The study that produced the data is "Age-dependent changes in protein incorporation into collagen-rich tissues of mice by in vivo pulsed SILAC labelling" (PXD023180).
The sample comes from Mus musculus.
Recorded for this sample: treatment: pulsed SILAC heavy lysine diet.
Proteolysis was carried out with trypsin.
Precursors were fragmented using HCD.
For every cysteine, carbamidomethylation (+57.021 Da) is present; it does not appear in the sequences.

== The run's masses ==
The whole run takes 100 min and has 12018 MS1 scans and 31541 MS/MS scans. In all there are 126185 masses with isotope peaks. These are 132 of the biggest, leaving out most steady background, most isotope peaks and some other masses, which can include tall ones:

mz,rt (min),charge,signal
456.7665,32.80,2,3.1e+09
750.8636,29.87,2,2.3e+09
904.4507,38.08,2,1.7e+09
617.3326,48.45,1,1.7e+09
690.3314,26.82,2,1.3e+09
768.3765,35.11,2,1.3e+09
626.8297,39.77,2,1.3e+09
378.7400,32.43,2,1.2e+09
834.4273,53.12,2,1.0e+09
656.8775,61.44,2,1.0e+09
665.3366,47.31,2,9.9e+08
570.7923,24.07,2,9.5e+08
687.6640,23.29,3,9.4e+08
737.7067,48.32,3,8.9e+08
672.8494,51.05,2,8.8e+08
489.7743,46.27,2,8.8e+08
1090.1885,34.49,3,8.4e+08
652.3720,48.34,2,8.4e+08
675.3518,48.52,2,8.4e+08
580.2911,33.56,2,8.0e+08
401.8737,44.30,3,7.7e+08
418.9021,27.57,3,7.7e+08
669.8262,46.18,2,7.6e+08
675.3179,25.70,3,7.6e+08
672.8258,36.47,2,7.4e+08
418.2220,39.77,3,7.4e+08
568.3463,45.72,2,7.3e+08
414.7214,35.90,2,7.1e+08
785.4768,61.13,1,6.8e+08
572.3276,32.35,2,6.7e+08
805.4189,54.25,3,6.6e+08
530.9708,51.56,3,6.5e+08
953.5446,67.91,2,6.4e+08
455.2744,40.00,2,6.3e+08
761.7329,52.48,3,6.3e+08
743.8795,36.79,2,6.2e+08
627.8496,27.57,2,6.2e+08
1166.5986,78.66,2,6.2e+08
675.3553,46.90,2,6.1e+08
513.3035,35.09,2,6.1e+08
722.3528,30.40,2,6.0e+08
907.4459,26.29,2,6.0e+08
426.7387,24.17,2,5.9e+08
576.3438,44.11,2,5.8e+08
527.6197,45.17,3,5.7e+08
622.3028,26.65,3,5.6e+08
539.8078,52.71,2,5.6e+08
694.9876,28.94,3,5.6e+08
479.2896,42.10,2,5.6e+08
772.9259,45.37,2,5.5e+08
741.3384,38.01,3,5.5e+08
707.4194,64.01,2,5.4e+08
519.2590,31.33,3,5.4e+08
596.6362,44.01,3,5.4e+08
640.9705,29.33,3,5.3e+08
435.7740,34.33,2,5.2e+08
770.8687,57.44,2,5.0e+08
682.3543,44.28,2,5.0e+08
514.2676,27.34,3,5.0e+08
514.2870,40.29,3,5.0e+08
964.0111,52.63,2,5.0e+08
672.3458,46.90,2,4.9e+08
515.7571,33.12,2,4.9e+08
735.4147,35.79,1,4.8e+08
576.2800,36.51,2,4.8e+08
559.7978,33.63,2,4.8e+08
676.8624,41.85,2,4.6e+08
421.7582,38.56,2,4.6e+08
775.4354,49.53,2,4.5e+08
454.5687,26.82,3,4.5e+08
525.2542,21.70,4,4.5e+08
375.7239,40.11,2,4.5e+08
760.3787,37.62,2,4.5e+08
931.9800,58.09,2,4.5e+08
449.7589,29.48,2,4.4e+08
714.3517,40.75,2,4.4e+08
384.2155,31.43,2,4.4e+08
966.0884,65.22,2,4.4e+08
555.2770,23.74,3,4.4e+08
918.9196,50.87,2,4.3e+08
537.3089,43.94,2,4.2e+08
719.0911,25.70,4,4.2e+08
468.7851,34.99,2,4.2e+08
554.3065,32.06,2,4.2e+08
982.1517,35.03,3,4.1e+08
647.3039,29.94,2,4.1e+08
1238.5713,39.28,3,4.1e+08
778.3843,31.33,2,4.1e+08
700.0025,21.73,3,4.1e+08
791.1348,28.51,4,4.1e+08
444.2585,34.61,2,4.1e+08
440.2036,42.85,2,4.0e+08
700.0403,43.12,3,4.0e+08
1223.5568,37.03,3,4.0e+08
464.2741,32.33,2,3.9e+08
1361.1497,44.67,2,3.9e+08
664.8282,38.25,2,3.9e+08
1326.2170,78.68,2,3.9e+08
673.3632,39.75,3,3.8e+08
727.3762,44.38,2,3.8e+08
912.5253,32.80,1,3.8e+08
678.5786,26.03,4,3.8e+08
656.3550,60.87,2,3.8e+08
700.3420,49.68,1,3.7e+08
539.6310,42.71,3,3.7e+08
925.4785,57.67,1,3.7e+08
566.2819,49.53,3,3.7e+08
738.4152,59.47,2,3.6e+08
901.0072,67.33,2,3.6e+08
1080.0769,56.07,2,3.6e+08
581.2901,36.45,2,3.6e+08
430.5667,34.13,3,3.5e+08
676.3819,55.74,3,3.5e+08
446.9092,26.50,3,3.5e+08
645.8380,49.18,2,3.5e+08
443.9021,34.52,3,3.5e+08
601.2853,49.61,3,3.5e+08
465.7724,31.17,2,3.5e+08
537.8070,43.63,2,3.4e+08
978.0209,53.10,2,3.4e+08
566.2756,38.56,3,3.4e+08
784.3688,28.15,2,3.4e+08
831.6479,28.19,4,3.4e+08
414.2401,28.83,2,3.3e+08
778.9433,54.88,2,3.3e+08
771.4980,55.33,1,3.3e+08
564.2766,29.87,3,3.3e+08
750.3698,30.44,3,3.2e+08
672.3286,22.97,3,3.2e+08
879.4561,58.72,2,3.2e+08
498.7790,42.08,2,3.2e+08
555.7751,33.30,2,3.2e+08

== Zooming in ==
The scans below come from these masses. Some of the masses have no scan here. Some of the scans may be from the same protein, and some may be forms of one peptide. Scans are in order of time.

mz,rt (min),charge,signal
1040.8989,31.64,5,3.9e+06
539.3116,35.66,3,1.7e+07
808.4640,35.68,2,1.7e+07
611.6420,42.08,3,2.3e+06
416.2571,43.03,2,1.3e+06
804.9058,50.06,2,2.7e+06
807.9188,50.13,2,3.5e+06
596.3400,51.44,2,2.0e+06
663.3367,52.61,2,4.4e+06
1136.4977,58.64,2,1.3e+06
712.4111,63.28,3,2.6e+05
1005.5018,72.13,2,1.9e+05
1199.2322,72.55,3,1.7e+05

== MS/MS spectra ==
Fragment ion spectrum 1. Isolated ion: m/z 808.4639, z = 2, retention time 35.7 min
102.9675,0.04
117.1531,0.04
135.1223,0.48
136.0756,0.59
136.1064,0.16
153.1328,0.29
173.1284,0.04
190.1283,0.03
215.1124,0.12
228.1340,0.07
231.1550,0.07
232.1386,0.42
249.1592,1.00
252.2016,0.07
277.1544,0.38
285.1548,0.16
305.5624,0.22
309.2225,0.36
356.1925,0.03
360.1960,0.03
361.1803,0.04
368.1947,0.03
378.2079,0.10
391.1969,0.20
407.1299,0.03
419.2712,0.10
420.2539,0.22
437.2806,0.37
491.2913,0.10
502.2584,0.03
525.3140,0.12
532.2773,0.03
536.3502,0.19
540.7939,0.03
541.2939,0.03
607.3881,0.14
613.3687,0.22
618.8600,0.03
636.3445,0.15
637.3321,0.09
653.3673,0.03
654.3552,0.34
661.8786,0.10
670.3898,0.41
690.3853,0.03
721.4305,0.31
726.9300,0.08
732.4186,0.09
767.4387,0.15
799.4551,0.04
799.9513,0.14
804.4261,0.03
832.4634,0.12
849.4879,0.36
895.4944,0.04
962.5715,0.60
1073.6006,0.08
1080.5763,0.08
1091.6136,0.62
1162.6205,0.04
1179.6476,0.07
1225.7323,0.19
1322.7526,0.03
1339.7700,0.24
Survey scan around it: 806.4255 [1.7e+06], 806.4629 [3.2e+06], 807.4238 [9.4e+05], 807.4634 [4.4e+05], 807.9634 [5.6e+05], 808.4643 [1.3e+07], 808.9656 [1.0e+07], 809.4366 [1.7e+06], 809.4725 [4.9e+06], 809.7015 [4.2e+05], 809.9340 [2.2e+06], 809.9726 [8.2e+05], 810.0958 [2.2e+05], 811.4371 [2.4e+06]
Suggested sequence: YINK[Label:13C(6)]EIQNAVQGVK[Label:13C(6)]
Certainty: 0.99
Protein: Clusterin (Clu, Q06890)
Fragment annotation:
ion	m/z
y1+	153.1328
y2+	252.2016
y3+	309.2225
y4+	437.2806
y5+	536.3502
y6+	607.3881
y7+	721.4305
y8+	849.4879
y9+	962.5715
y10+	1091.6136
y11+	1225.7323
y11++	613.3687
y12+	1339.7700
y12++	670.3898
y13++	726.9300
b2+	277.1544
b3+	391.1969
b4+	525.3140
b5+	654.3552
b6+	767.4387
b7+	895.4944
b9+	1080.5763
b9++	540.7939
b10+	1179.6476
y1-H2O+	135.1223
y1-NH3+	136.1064
y4-H2O+	419.2712
y4-NH3+	420.2539
y8-NH3+	832.4634
y10-H2O+	1073.6006
y12-NH3+	1322.7526
y12-NH3++	661.8786
b5-H2O+	636.3445
b5-NH3+	637.3321
b9-NH3++	532.2773
b10-NH3+	1162.6205
a2+	249.1592
precursor-H2O++	799.4551
precursor-NH3++	799.9513
internal IN	228.1340
internal NAV	285.1548
internal IQN	356.1925
internal NK[Label:13C(6)]E-H2O	360.1960
internal NK[Label:13C(6)]E	378.2079
internal INK[Label:13C(6)]E	491.2913
imm Y	136.0756
b9++ isotope	541.2939

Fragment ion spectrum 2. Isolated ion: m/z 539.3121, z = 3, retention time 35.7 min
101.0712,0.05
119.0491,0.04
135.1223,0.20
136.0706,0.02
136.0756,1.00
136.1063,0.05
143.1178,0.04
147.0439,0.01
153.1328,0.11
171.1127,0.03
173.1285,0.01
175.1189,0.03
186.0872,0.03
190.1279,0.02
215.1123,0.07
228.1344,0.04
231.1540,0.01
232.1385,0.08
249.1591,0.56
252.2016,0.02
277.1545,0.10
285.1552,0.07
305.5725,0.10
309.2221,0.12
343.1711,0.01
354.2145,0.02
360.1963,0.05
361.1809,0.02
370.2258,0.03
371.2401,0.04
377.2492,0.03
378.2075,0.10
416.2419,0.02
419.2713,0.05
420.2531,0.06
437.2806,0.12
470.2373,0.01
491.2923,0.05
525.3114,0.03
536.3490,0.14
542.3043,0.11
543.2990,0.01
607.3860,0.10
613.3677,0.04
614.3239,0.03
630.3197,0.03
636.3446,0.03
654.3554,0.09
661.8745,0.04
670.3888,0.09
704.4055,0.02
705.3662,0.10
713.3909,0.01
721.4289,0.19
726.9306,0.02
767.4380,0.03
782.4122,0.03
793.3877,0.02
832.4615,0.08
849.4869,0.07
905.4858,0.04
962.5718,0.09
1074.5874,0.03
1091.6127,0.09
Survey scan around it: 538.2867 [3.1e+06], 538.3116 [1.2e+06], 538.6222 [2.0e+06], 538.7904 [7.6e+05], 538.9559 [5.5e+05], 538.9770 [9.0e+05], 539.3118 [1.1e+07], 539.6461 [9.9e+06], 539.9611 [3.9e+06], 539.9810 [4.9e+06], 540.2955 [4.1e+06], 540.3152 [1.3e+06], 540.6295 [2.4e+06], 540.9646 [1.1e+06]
The same neutral mass as scan 1, at another charge and at about the same time. Shared peaks include that scan's y6+, y7+, y8+, y9+, y10+, y11++, y12++ and y13++.
Suggested sequence: YINK[Label:13C(6)]EIQNAVQGVK[Label:13C(6)]
Certainty: 0.99
Protein: Clusterin (Clu, Q06890)
Fragment annotation:
ion	m/z
y1+	153.1328
y2+	252.2016
y3+	309.2221
y4+	437.2806
y5+	536.3490
y6+	607.3860
y7+	721.4289
y8+	849.4869
y9+	962.5718
y10+	1091.6127
y11++	613.3677
y12++	670.3888
y13++	726.9306
b2+	277.1545
b4+	525.3114
b5+	654.3554
b6+	767.4380
y1-H2O+	135.1223
y1-NH3+	136.1063
y4-H2O+	419.2713
y4-NH3+	420.2531
y7-NH3+	704.4055
y8-NH3+	832.4615
y10-NH3+	1074.5874
y12-NH3++	661.8745
b5-H2O+	636.3446
a2+	249.1591
internal AV-CO	143.1178
internal AV	171.1127
internal NA	186.0872
internal IN	228.1344
internal NAV	285.1552
internal NK[Label:13C(6)]E-H2O	360.1963
internal K[Label:13C(6)]EI	377.2492
internal NK[Label:13C(6)]E	378.2075
internal INK[Label:13C(6)]E	491.2923
imm Q	101.0712
imm Y	136.0756

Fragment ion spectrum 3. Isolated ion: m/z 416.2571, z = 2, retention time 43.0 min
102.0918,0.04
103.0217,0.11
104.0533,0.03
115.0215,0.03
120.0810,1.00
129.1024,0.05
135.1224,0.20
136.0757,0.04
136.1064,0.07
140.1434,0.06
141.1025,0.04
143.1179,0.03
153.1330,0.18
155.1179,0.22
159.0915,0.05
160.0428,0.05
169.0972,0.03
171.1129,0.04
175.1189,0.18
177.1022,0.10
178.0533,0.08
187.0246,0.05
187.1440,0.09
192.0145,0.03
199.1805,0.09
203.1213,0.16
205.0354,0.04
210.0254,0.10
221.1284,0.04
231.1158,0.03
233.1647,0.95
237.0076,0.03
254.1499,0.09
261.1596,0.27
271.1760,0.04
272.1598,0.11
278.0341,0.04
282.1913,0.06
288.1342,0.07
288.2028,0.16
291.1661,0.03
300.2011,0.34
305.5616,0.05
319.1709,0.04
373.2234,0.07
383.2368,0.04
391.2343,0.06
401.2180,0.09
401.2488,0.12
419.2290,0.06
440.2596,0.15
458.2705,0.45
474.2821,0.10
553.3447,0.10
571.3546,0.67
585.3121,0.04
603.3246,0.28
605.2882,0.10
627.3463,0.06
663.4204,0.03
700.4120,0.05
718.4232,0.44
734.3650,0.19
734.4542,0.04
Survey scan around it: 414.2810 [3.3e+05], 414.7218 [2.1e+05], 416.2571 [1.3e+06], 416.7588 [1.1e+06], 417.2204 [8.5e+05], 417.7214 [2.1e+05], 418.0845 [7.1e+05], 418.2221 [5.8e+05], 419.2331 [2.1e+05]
Suggested sequence: IFIGTFK[Label:13C(6)]
Certainty: 0.99
Protein: Small nuclear ribonucleoprotein-associated protein B (Snrpb, P27048) (or a close relative)
Fragment annotation:
ion	m/z
y1+	153.1330
y2+	300.2011
y3+	401.2488
y4+	458.2705
y5+	571.3546
y6+	718.4232
b2+	261.1596
y1-H2O+	135.1224
y1-NH3+	136.1064
y2-H2O+	282.1913
y3-H2O+	383.2368
y4-H2O+	440.2596
y4-NH3++	221.1284
y5-H2O+	553.3447
y6-H2O+	700.4120
a2+	233.1647
internal IG-CO	143.1179
internal IG	171.1129
internal IGT-H2O	254.1499
internal IGT	272.1598
internal FIGT	419.2290
imm F	120.0810

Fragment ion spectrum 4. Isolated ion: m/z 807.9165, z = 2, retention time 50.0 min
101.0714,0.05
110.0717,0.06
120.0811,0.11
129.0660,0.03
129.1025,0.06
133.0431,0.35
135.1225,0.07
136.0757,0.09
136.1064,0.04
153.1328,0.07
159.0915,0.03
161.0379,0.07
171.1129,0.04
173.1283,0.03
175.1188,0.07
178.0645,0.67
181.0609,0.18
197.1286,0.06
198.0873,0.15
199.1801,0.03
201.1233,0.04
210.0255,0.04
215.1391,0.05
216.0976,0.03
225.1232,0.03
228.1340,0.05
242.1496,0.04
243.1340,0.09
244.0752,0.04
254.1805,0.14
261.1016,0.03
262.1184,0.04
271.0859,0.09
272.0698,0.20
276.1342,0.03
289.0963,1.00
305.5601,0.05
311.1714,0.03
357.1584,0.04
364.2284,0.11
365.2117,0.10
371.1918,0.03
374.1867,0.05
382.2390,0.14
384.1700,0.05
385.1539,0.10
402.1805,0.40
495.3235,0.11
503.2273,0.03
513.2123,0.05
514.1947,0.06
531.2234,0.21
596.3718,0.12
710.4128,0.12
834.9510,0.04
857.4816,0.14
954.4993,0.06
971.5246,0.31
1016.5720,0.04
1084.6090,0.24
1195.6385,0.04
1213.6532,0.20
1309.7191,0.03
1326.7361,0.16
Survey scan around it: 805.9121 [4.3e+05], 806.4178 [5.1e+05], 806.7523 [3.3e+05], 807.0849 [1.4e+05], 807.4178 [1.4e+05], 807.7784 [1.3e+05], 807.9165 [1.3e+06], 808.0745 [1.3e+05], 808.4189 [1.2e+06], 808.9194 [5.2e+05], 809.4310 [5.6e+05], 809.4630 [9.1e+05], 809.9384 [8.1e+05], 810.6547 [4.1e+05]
Suggested sequence: CQLEINFNTLQTK[Label:13C(6)]
Certainty: 0.99
Protein: Alpha-actinin-3 (Actn3, O88990) (or a close relative)
Fragment annotation:
ion	m/z
y1+	153.1328
y2+	254.1805
y3+	382.2390
y4+	495.3235
y5+	596.3718
y6+	710.4128
y7+	857.4816
y8+	971.5246
y9+	1084.6090
y10+	1213.6532
y11+	1326.7361
b2+	289.0963
b3+	402.1805
b4+	531.2234
y1-H2O+	135.1225
y1-NH3+	136.1064
y3-H2O+	364.2284
y3-NH3+	365.2117
y8-NH3+	954.4993
y10-H2O+	1195.6385
y11-NH3+	1309.7191
b2-H2O+	271.0859
b2-NH3+	272.0698
b3-H2O+	384.1700
b3-NH3+	385.1539
b4-H2O+	513.2123
b4-NH3+	514.1947
a1+	133.0431
a2+	261.1016
a3+	374.1867
a4+	503.2273
internal TL-H2O	197.1286
internal NT-H2O	198.0873
internal TL	215.1391
internal NT	216.0976
internal LE-H2O	225.1232
internal IN	228.1340
internal QL	242.1496
internal LE	243.1340
internal NF	262.1184
internal QLE	371.1918
imm Q	101.0714
imm F	120.0811

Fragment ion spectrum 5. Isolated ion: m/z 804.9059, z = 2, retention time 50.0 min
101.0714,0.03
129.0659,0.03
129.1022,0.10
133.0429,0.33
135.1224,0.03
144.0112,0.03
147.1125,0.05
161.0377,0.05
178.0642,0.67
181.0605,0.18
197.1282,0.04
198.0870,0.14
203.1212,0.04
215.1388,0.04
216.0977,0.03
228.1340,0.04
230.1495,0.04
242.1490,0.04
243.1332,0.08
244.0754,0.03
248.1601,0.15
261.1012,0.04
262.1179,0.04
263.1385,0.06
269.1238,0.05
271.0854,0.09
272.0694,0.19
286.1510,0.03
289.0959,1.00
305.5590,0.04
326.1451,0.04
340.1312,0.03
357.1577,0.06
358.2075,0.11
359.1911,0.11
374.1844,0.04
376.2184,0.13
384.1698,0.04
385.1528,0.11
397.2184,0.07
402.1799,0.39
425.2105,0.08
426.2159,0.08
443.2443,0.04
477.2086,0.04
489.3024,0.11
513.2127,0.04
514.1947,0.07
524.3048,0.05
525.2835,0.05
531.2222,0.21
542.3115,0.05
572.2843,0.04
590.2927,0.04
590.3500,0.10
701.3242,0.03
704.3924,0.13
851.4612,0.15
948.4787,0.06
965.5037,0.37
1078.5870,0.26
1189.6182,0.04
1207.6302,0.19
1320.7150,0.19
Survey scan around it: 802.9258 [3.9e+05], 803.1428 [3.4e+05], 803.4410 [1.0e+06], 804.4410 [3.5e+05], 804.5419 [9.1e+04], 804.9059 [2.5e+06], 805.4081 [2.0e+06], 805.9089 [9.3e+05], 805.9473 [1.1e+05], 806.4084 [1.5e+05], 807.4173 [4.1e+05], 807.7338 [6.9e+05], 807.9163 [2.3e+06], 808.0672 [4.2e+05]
Against scan 4, the neutral mass is about 6.02 Da lighter. The peaks in common include scan 4's b2+, b3+ and b4+. Shifted by that mass: scan 4's y1+ to 147.1125, y2+ to 248.1601, y3+ to 376.2184, y4+ to 489.3024, y5+ to 590.3500.
Suggested sequence: CQLEINFNTLQTK
Certainty: 0.99
Protein: Alpha-actinin-3 (Actn3, O88990) (or a close relative)
Fragment annotation:
ion	m/z
y1+	147.1125
y2+	248.1601
y3+	376.2184
y4+	489.3024
y5+	590.3500
y6+	704.3924
y7+	851.4612
y8+	965.5037
y9+	1078.5870
y10+	1207.6302
y11+	1320.7150
b2+	289.0959
b3+	402.1799
b4+	531.2222
y1-H2O+	129.1022
y2-H2O+	230.1495
y3-H2O+	358.2075
y3-NH3+	359.1911
y8-NH3+	948.4787
y10-H2O+	1189.6182
b2-H2O+	271.0854
b2-NH3+	272.0694
b3-H2O+	384.1698
b3-NH3+	385.1528
b4-H2O+	513.2127
b4-NH3+	514.1947
a1+	133.0429
a2+	261.1012
a3+	374.1844
internal TL-H2O	197.1282
internal NT-H2O	198.0870
internal TL	215.1388
internal NT	216.0977
internal IN	228.1340
internal QL	242.1490
internal LE	243.1332
internal NF	262.1179
internal NFNT	477.2086
imm Q	101.0714

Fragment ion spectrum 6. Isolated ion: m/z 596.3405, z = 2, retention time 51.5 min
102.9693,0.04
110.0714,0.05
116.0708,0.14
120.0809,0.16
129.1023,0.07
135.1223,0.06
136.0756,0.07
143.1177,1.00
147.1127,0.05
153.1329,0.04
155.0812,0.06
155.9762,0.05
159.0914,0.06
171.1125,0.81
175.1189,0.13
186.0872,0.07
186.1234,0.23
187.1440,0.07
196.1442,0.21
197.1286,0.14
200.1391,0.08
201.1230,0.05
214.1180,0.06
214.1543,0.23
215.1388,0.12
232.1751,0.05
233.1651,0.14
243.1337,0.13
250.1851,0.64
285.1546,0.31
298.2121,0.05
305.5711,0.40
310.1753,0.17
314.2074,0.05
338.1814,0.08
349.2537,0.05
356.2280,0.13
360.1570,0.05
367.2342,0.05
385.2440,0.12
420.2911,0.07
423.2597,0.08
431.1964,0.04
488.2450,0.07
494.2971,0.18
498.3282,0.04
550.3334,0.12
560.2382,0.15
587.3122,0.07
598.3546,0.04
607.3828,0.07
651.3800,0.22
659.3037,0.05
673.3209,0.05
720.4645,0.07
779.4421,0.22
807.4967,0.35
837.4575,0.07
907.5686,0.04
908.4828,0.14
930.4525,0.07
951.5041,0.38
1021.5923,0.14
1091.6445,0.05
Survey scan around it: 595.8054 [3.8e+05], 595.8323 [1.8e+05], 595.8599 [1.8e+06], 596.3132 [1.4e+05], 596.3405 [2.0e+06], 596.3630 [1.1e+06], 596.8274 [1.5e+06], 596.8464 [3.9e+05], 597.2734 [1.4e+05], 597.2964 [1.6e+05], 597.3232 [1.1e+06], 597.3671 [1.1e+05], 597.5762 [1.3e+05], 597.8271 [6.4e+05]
Suggested sequence: AVIEDMLAVPK[Label:13C(6)]
Certainty: 0.99
Protein: Growth arrest-specific protein 1 (Gas1, Q01721)
Fragment annotation:
ion	m/z
y1+	153.1329
y2+	250.1851
y3+	349.2537
y4+	420.2911
y7+	779.4421
y8+	908.4828
b2+	171.1125
b6+	659.3037
y1-H2O+	135.1223
y2-H2O+	232.1751
a2+	143.1177
internal DML	360.1570
internal DMLA	431.1964

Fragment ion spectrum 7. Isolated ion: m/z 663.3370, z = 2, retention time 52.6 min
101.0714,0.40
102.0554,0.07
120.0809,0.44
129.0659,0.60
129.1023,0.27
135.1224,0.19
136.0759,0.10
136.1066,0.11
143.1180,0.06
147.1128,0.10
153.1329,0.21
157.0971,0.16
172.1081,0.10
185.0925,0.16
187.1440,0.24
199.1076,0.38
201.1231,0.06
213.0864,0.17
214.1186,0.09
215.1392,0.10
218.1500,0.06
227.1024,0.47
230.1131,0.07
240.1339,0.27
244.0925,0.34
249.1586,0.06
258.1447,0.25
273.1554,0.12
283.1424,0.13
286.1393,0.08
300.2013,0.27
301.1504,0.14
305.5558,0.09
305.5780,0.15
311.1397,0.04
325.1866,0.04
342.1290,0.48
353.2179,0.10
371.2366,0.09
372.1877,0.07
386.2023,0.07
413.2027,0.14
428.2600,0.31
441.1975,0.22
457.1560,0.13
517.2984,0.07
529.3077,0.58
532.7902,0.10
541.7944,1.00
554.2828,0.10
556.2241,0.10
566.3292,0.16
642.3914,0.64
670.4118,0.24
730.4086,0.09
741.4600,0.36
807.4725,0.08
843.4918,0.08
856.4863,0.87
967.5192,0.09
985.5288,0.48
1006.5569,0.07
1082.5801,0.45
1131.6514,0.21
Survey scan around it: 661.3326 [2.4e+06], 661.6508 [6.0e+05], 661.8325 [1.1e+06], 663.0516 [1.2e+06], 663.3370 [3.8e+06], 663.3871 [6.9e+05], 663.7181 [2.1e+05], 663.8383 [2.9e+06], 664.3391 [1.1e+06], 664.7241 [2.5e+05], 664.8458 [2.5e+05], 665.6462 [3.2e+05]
Suggested sequence: GADPEDVITGAFK[Label:13C(6)]
Certainty: 0.99
Protein: Myosin regulatory light chain 11 (Myl11, P97457)
Fragment annotation:
ion	m/z
y1+	153.1329
y2+	300.2013
y3+	371.2366
y4+	428.2600
y5+	529.3077
y6+	642.3914
y7+	741.4600
y8+	856.4863
y9+	985.5288
y10+	1082.5801
y10++	541.7944
b2+	129.0659
b3+	244.0925
y1-H2O+	135.1224
y1-NH3+	136.1066
y9-H2O+	967.5192
y10-H2O++	532.7902
a2+	101.0714
internal DP-CO	185.0925
internal IT-CO	187.1440
internal PE-CO	199.1076
internal DP	213.0864
internal IT	215.1392
internal PE	227.1024
internal TGA	230.1131
internal DPE	342.1290
internal PEDV	441.1975
internal DPED	457.1560
internal PEDVI	554.2828
imm E	102.0554
imm F	120.0809

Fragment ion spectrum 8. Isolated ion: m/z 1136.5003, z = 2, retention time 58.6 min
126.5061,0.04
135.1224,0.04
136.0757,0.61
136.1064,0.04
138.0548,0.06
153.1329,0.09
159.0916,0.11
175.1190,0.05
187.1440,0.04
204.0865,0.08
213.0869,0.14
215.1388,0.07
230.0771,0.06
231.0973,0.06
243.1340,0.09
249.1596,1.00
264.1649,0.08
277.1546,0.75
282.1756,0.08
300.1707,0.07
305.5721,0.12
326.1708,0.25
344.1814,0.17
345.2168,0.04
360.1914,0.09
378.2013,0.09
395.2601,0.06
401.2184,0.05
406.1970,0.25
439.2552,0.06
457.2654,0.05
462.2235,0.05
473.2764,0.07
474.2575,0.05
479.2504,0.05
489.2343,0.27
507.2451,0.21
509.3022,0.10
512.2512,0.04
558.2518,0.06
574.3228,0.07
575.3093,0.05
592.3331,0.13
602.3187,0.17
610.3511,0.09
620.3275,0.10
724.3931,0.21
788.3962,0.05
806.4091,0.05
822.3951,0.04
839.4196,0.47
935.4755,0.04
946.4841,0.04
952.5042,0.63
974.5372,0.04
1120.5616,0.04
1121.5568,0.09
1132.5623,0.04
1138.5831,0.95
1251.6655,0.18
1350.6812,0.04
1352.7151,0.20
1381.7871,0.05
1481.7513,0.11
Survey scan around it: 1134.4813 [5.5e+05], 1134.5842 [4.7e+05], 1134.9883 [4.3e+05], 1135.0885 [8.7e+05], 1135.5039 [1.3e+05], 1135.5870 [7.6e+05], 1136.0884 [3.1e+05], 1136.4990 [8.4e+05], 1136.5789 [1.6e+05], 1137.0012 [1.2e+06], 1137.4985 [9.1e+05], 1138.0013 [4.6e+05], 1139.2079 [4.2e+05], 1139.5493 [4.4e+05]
Suggested sequence: unassigned

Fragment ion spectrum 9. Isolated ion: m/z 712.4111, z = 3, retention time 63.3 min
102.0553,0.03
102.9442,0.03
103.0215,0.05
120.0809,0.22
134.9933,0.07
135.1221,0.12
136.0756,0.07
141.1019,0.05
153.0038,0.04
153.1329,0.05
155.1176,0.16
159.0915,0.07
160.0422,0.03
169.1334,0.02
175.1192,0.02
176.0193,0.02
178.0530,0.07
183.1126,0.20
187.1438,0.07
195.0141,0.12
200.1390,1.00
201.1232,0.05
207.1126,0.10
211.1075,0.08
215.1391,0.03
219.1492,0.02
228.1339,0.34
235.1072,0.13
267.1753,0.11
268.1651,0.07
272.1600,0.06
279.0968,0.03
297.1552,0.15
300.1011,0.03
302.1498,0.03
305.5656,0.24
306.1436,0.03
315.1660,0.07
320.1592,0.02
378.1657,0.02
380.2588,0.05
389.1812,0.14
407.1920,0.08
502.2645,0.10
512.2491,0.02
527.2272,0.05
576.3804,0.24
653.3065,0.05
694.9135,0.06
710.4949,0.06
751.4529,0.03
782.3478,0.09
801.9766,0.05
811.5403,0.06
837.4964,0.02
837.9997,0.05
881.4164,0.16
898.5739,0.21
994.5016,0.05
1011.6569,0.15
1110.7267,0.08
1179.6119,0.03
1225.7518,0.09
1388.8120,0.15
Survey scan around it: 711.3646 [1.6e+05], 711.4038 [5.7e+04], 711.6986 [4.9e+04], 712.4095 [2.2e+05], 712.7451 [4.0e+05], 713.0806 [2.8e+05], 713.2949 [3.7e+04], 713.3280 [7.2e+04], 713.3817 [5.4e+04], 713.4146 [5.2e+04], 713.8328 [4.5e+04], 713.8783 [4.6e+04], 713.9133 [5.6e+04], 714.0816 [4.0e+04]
Suggested sequence: NLSFATIYDVLSTK[Label:13C(6)]PVLNK[Label:13C(6)]
Certainty: 0.99
Protein: Acid ceramidase (Asah1, Q9WV54)
Fragment annotation:
ion	m/z
y1+	153.1329
y2+	267.1753
y3+	380.2588
y5+	576.3804
y6+	710.4949
y7+	811.5403
y8+	898.5739
y9+	1011.6569
y10+	1110.7267
y11+	1225.7518
y12+	1388.8120
y12++	694.9135
y13++	751.4529
y14++	801.9766
y15++	837.4964
b2+	228.1339
b3+	315.1660
y1-H2O+	135.1221
b2-NH3+	211.1075
b3-H2O+	297.1552
a2+	200.1390
internal LS-H2O	183.1126
internal TI-CO	187.1438
internal LS	201.1232
internal SF-CO	207.1126
internal TI	215.1391
internal SF	235.1072
internal YD	279.0968
internal FAT-H2O	302.1498
internal SFA	306.1436
internal FAT	320.1592
internal YDV	378.1657
internal SFAT	407.1920
imm F	120.0809
imm Y	136.0756
y15++ isotope	837.9997

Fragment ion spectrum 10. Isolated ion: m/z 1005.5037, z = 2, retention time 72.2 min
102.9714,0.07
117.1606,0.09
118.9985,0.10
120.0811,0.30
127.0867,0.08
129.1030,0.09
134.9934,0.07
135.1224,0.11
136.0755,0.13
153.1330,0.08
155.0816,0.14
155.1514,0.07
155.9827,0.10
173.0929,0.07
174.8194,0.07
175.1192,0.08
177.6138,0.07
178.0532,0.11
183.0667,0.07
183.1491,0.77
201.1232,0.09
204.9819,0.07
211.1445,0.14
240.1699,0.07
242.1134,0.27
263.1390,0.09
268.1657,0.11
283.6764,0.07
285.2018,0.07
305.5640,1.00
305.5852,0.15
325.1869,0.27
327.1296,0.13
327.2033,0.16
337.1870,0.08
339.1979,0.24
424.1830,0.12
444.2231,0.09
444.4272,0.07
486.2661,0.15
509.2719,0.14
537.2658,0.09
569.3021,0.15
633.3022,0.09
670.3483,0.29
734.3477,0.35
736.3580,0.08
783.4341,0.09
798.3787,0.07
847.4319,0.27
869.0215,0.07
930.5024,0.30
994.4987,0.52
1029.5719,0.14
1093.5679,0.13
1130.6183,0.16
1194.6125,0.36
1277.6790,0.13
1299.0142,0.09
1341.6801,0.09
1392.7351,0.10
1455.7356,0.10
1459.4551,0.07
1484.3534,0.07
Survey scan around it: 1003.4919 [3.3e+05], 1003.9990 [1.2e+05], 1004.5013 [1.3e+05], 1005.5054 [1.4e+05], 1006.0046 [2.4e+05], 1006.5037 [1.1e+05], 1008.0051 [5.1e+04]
Suggested sequence: EASGPINFTVFLTM[Oxidation]FGEK[Label:13C(6)]
Certainty: 0.99
Protein: Myosin regulatory light chain 11 (Myl11, P97457)
Fragment annotation:
ion	m/z
y1+	153.1330
y3+	339.1979
y4+	486.2661
y5+	633.3022
y6+	734.3477
y7+	847.4319
y8+	994.4987
y9+	1093.5679
y10+	1194.6125
y11+	1341.6801
y12+	1455.7356
y1-H2O+	135.1224
y5-CH4SO+	569.3021
y6-CH4SO+	670.3483
y7-CH4SO+	783.4341
y8-CH4SO+	930.5024
y9-CH4SO+	1029.5719
y10-CH4SO+	1130.6183
y11-CH4SO+	1277.6790
b4-H2O+	327.1296
b5-H2O+	424.1830
b6-H2O+	537.2658
b8-H2O+	798.3787
a2+	173.0929
internal SGP	242.1134
internal GPI	268.1657
internal PIN	325.1869
imm F	120.0811

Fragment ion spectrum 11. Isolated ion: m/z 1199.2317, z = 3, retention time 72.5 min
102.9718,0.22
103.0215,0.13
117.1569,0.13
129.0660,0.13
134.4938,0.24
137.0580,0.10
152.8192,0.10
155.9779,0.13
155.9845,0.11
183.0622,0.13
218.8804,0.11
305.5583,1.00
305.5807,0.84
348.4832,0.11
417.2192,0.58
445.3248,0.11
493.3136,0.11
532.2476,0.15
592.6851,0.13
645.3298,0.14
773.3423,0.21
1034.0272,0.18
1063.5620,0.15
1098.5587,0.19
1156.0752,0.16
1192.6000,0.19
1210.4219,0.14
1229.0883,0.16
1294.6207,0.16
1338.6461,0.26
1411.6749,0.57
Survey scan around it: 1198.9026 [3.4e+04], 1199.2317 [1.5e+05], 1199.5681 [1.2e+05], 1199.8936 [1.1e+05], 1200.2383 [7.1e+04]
Suggested sequence: AGAEGSSNVFSMFDQTQIQEFKEAFTVIDQNR picked at isotope +1
Certainty: 0.90
Protein: Myosin regulatory light chain 11 (Myl11, P97457)
Fragment annotation:
ion	m/z
y3+	417.2192
y4+	532.2476
y5+	645.3298
y9+	1063.5620
y10+	1192.6000
y17++	1034.0272
y21++	1294.6207
y23++	1411.6749
b2+	129.0660
b9+	773.3423

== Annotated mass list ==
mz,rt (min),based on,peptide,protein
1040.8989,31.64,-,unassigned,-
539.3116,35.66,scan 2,YINK[Label:13C(6)]EIQNAVQGVK[Label:13C(6)],Clu
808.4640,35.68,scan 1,YINK[Label:13C(6)]EIQNAVQGVK[Label:13C(6)],Clu
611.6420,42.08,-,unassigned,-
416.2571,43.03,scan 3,IFIGTFK[Label:13C(6)],Snrpb (or a close relative)
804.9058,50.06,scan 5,CQLEINFNTLQTK,Actn3 (or a close relative)
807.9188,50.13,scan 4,CQLEINFNTLQTK[Label:13C(6)],Actn3 (or a close relative)
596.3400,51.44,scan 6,AVIEDMLAVPK[Label:13C(6)],Gas1
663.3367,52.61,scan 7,GADPEDVITGAFK[Label:13C(6)],Myl11
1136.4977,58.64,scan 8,unassigned,-
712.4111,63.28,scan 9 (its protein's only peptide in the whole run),NLSFATIYDVLSTK[Label:13C(6)]PVLNK[Label:13C(6)],Asah1 (rests on one peptide)
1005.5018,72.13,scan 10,EASGPINFTVFLTM[Oxidation]FGEK[Label:13C(6)],Myl11
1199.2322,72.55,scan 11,AGAEGSSNVFSMFDQTQIQEFKEAFTVIDQNR picked at isotope +1,Myl11

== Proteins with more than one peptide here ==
- Scans 7, 10 and 11: 3 peptides of Myosin regulatory light chain 11 (Myl11, P97457). These scans cover residues 10-41, 73-90 and 93-105 of its 169 residues.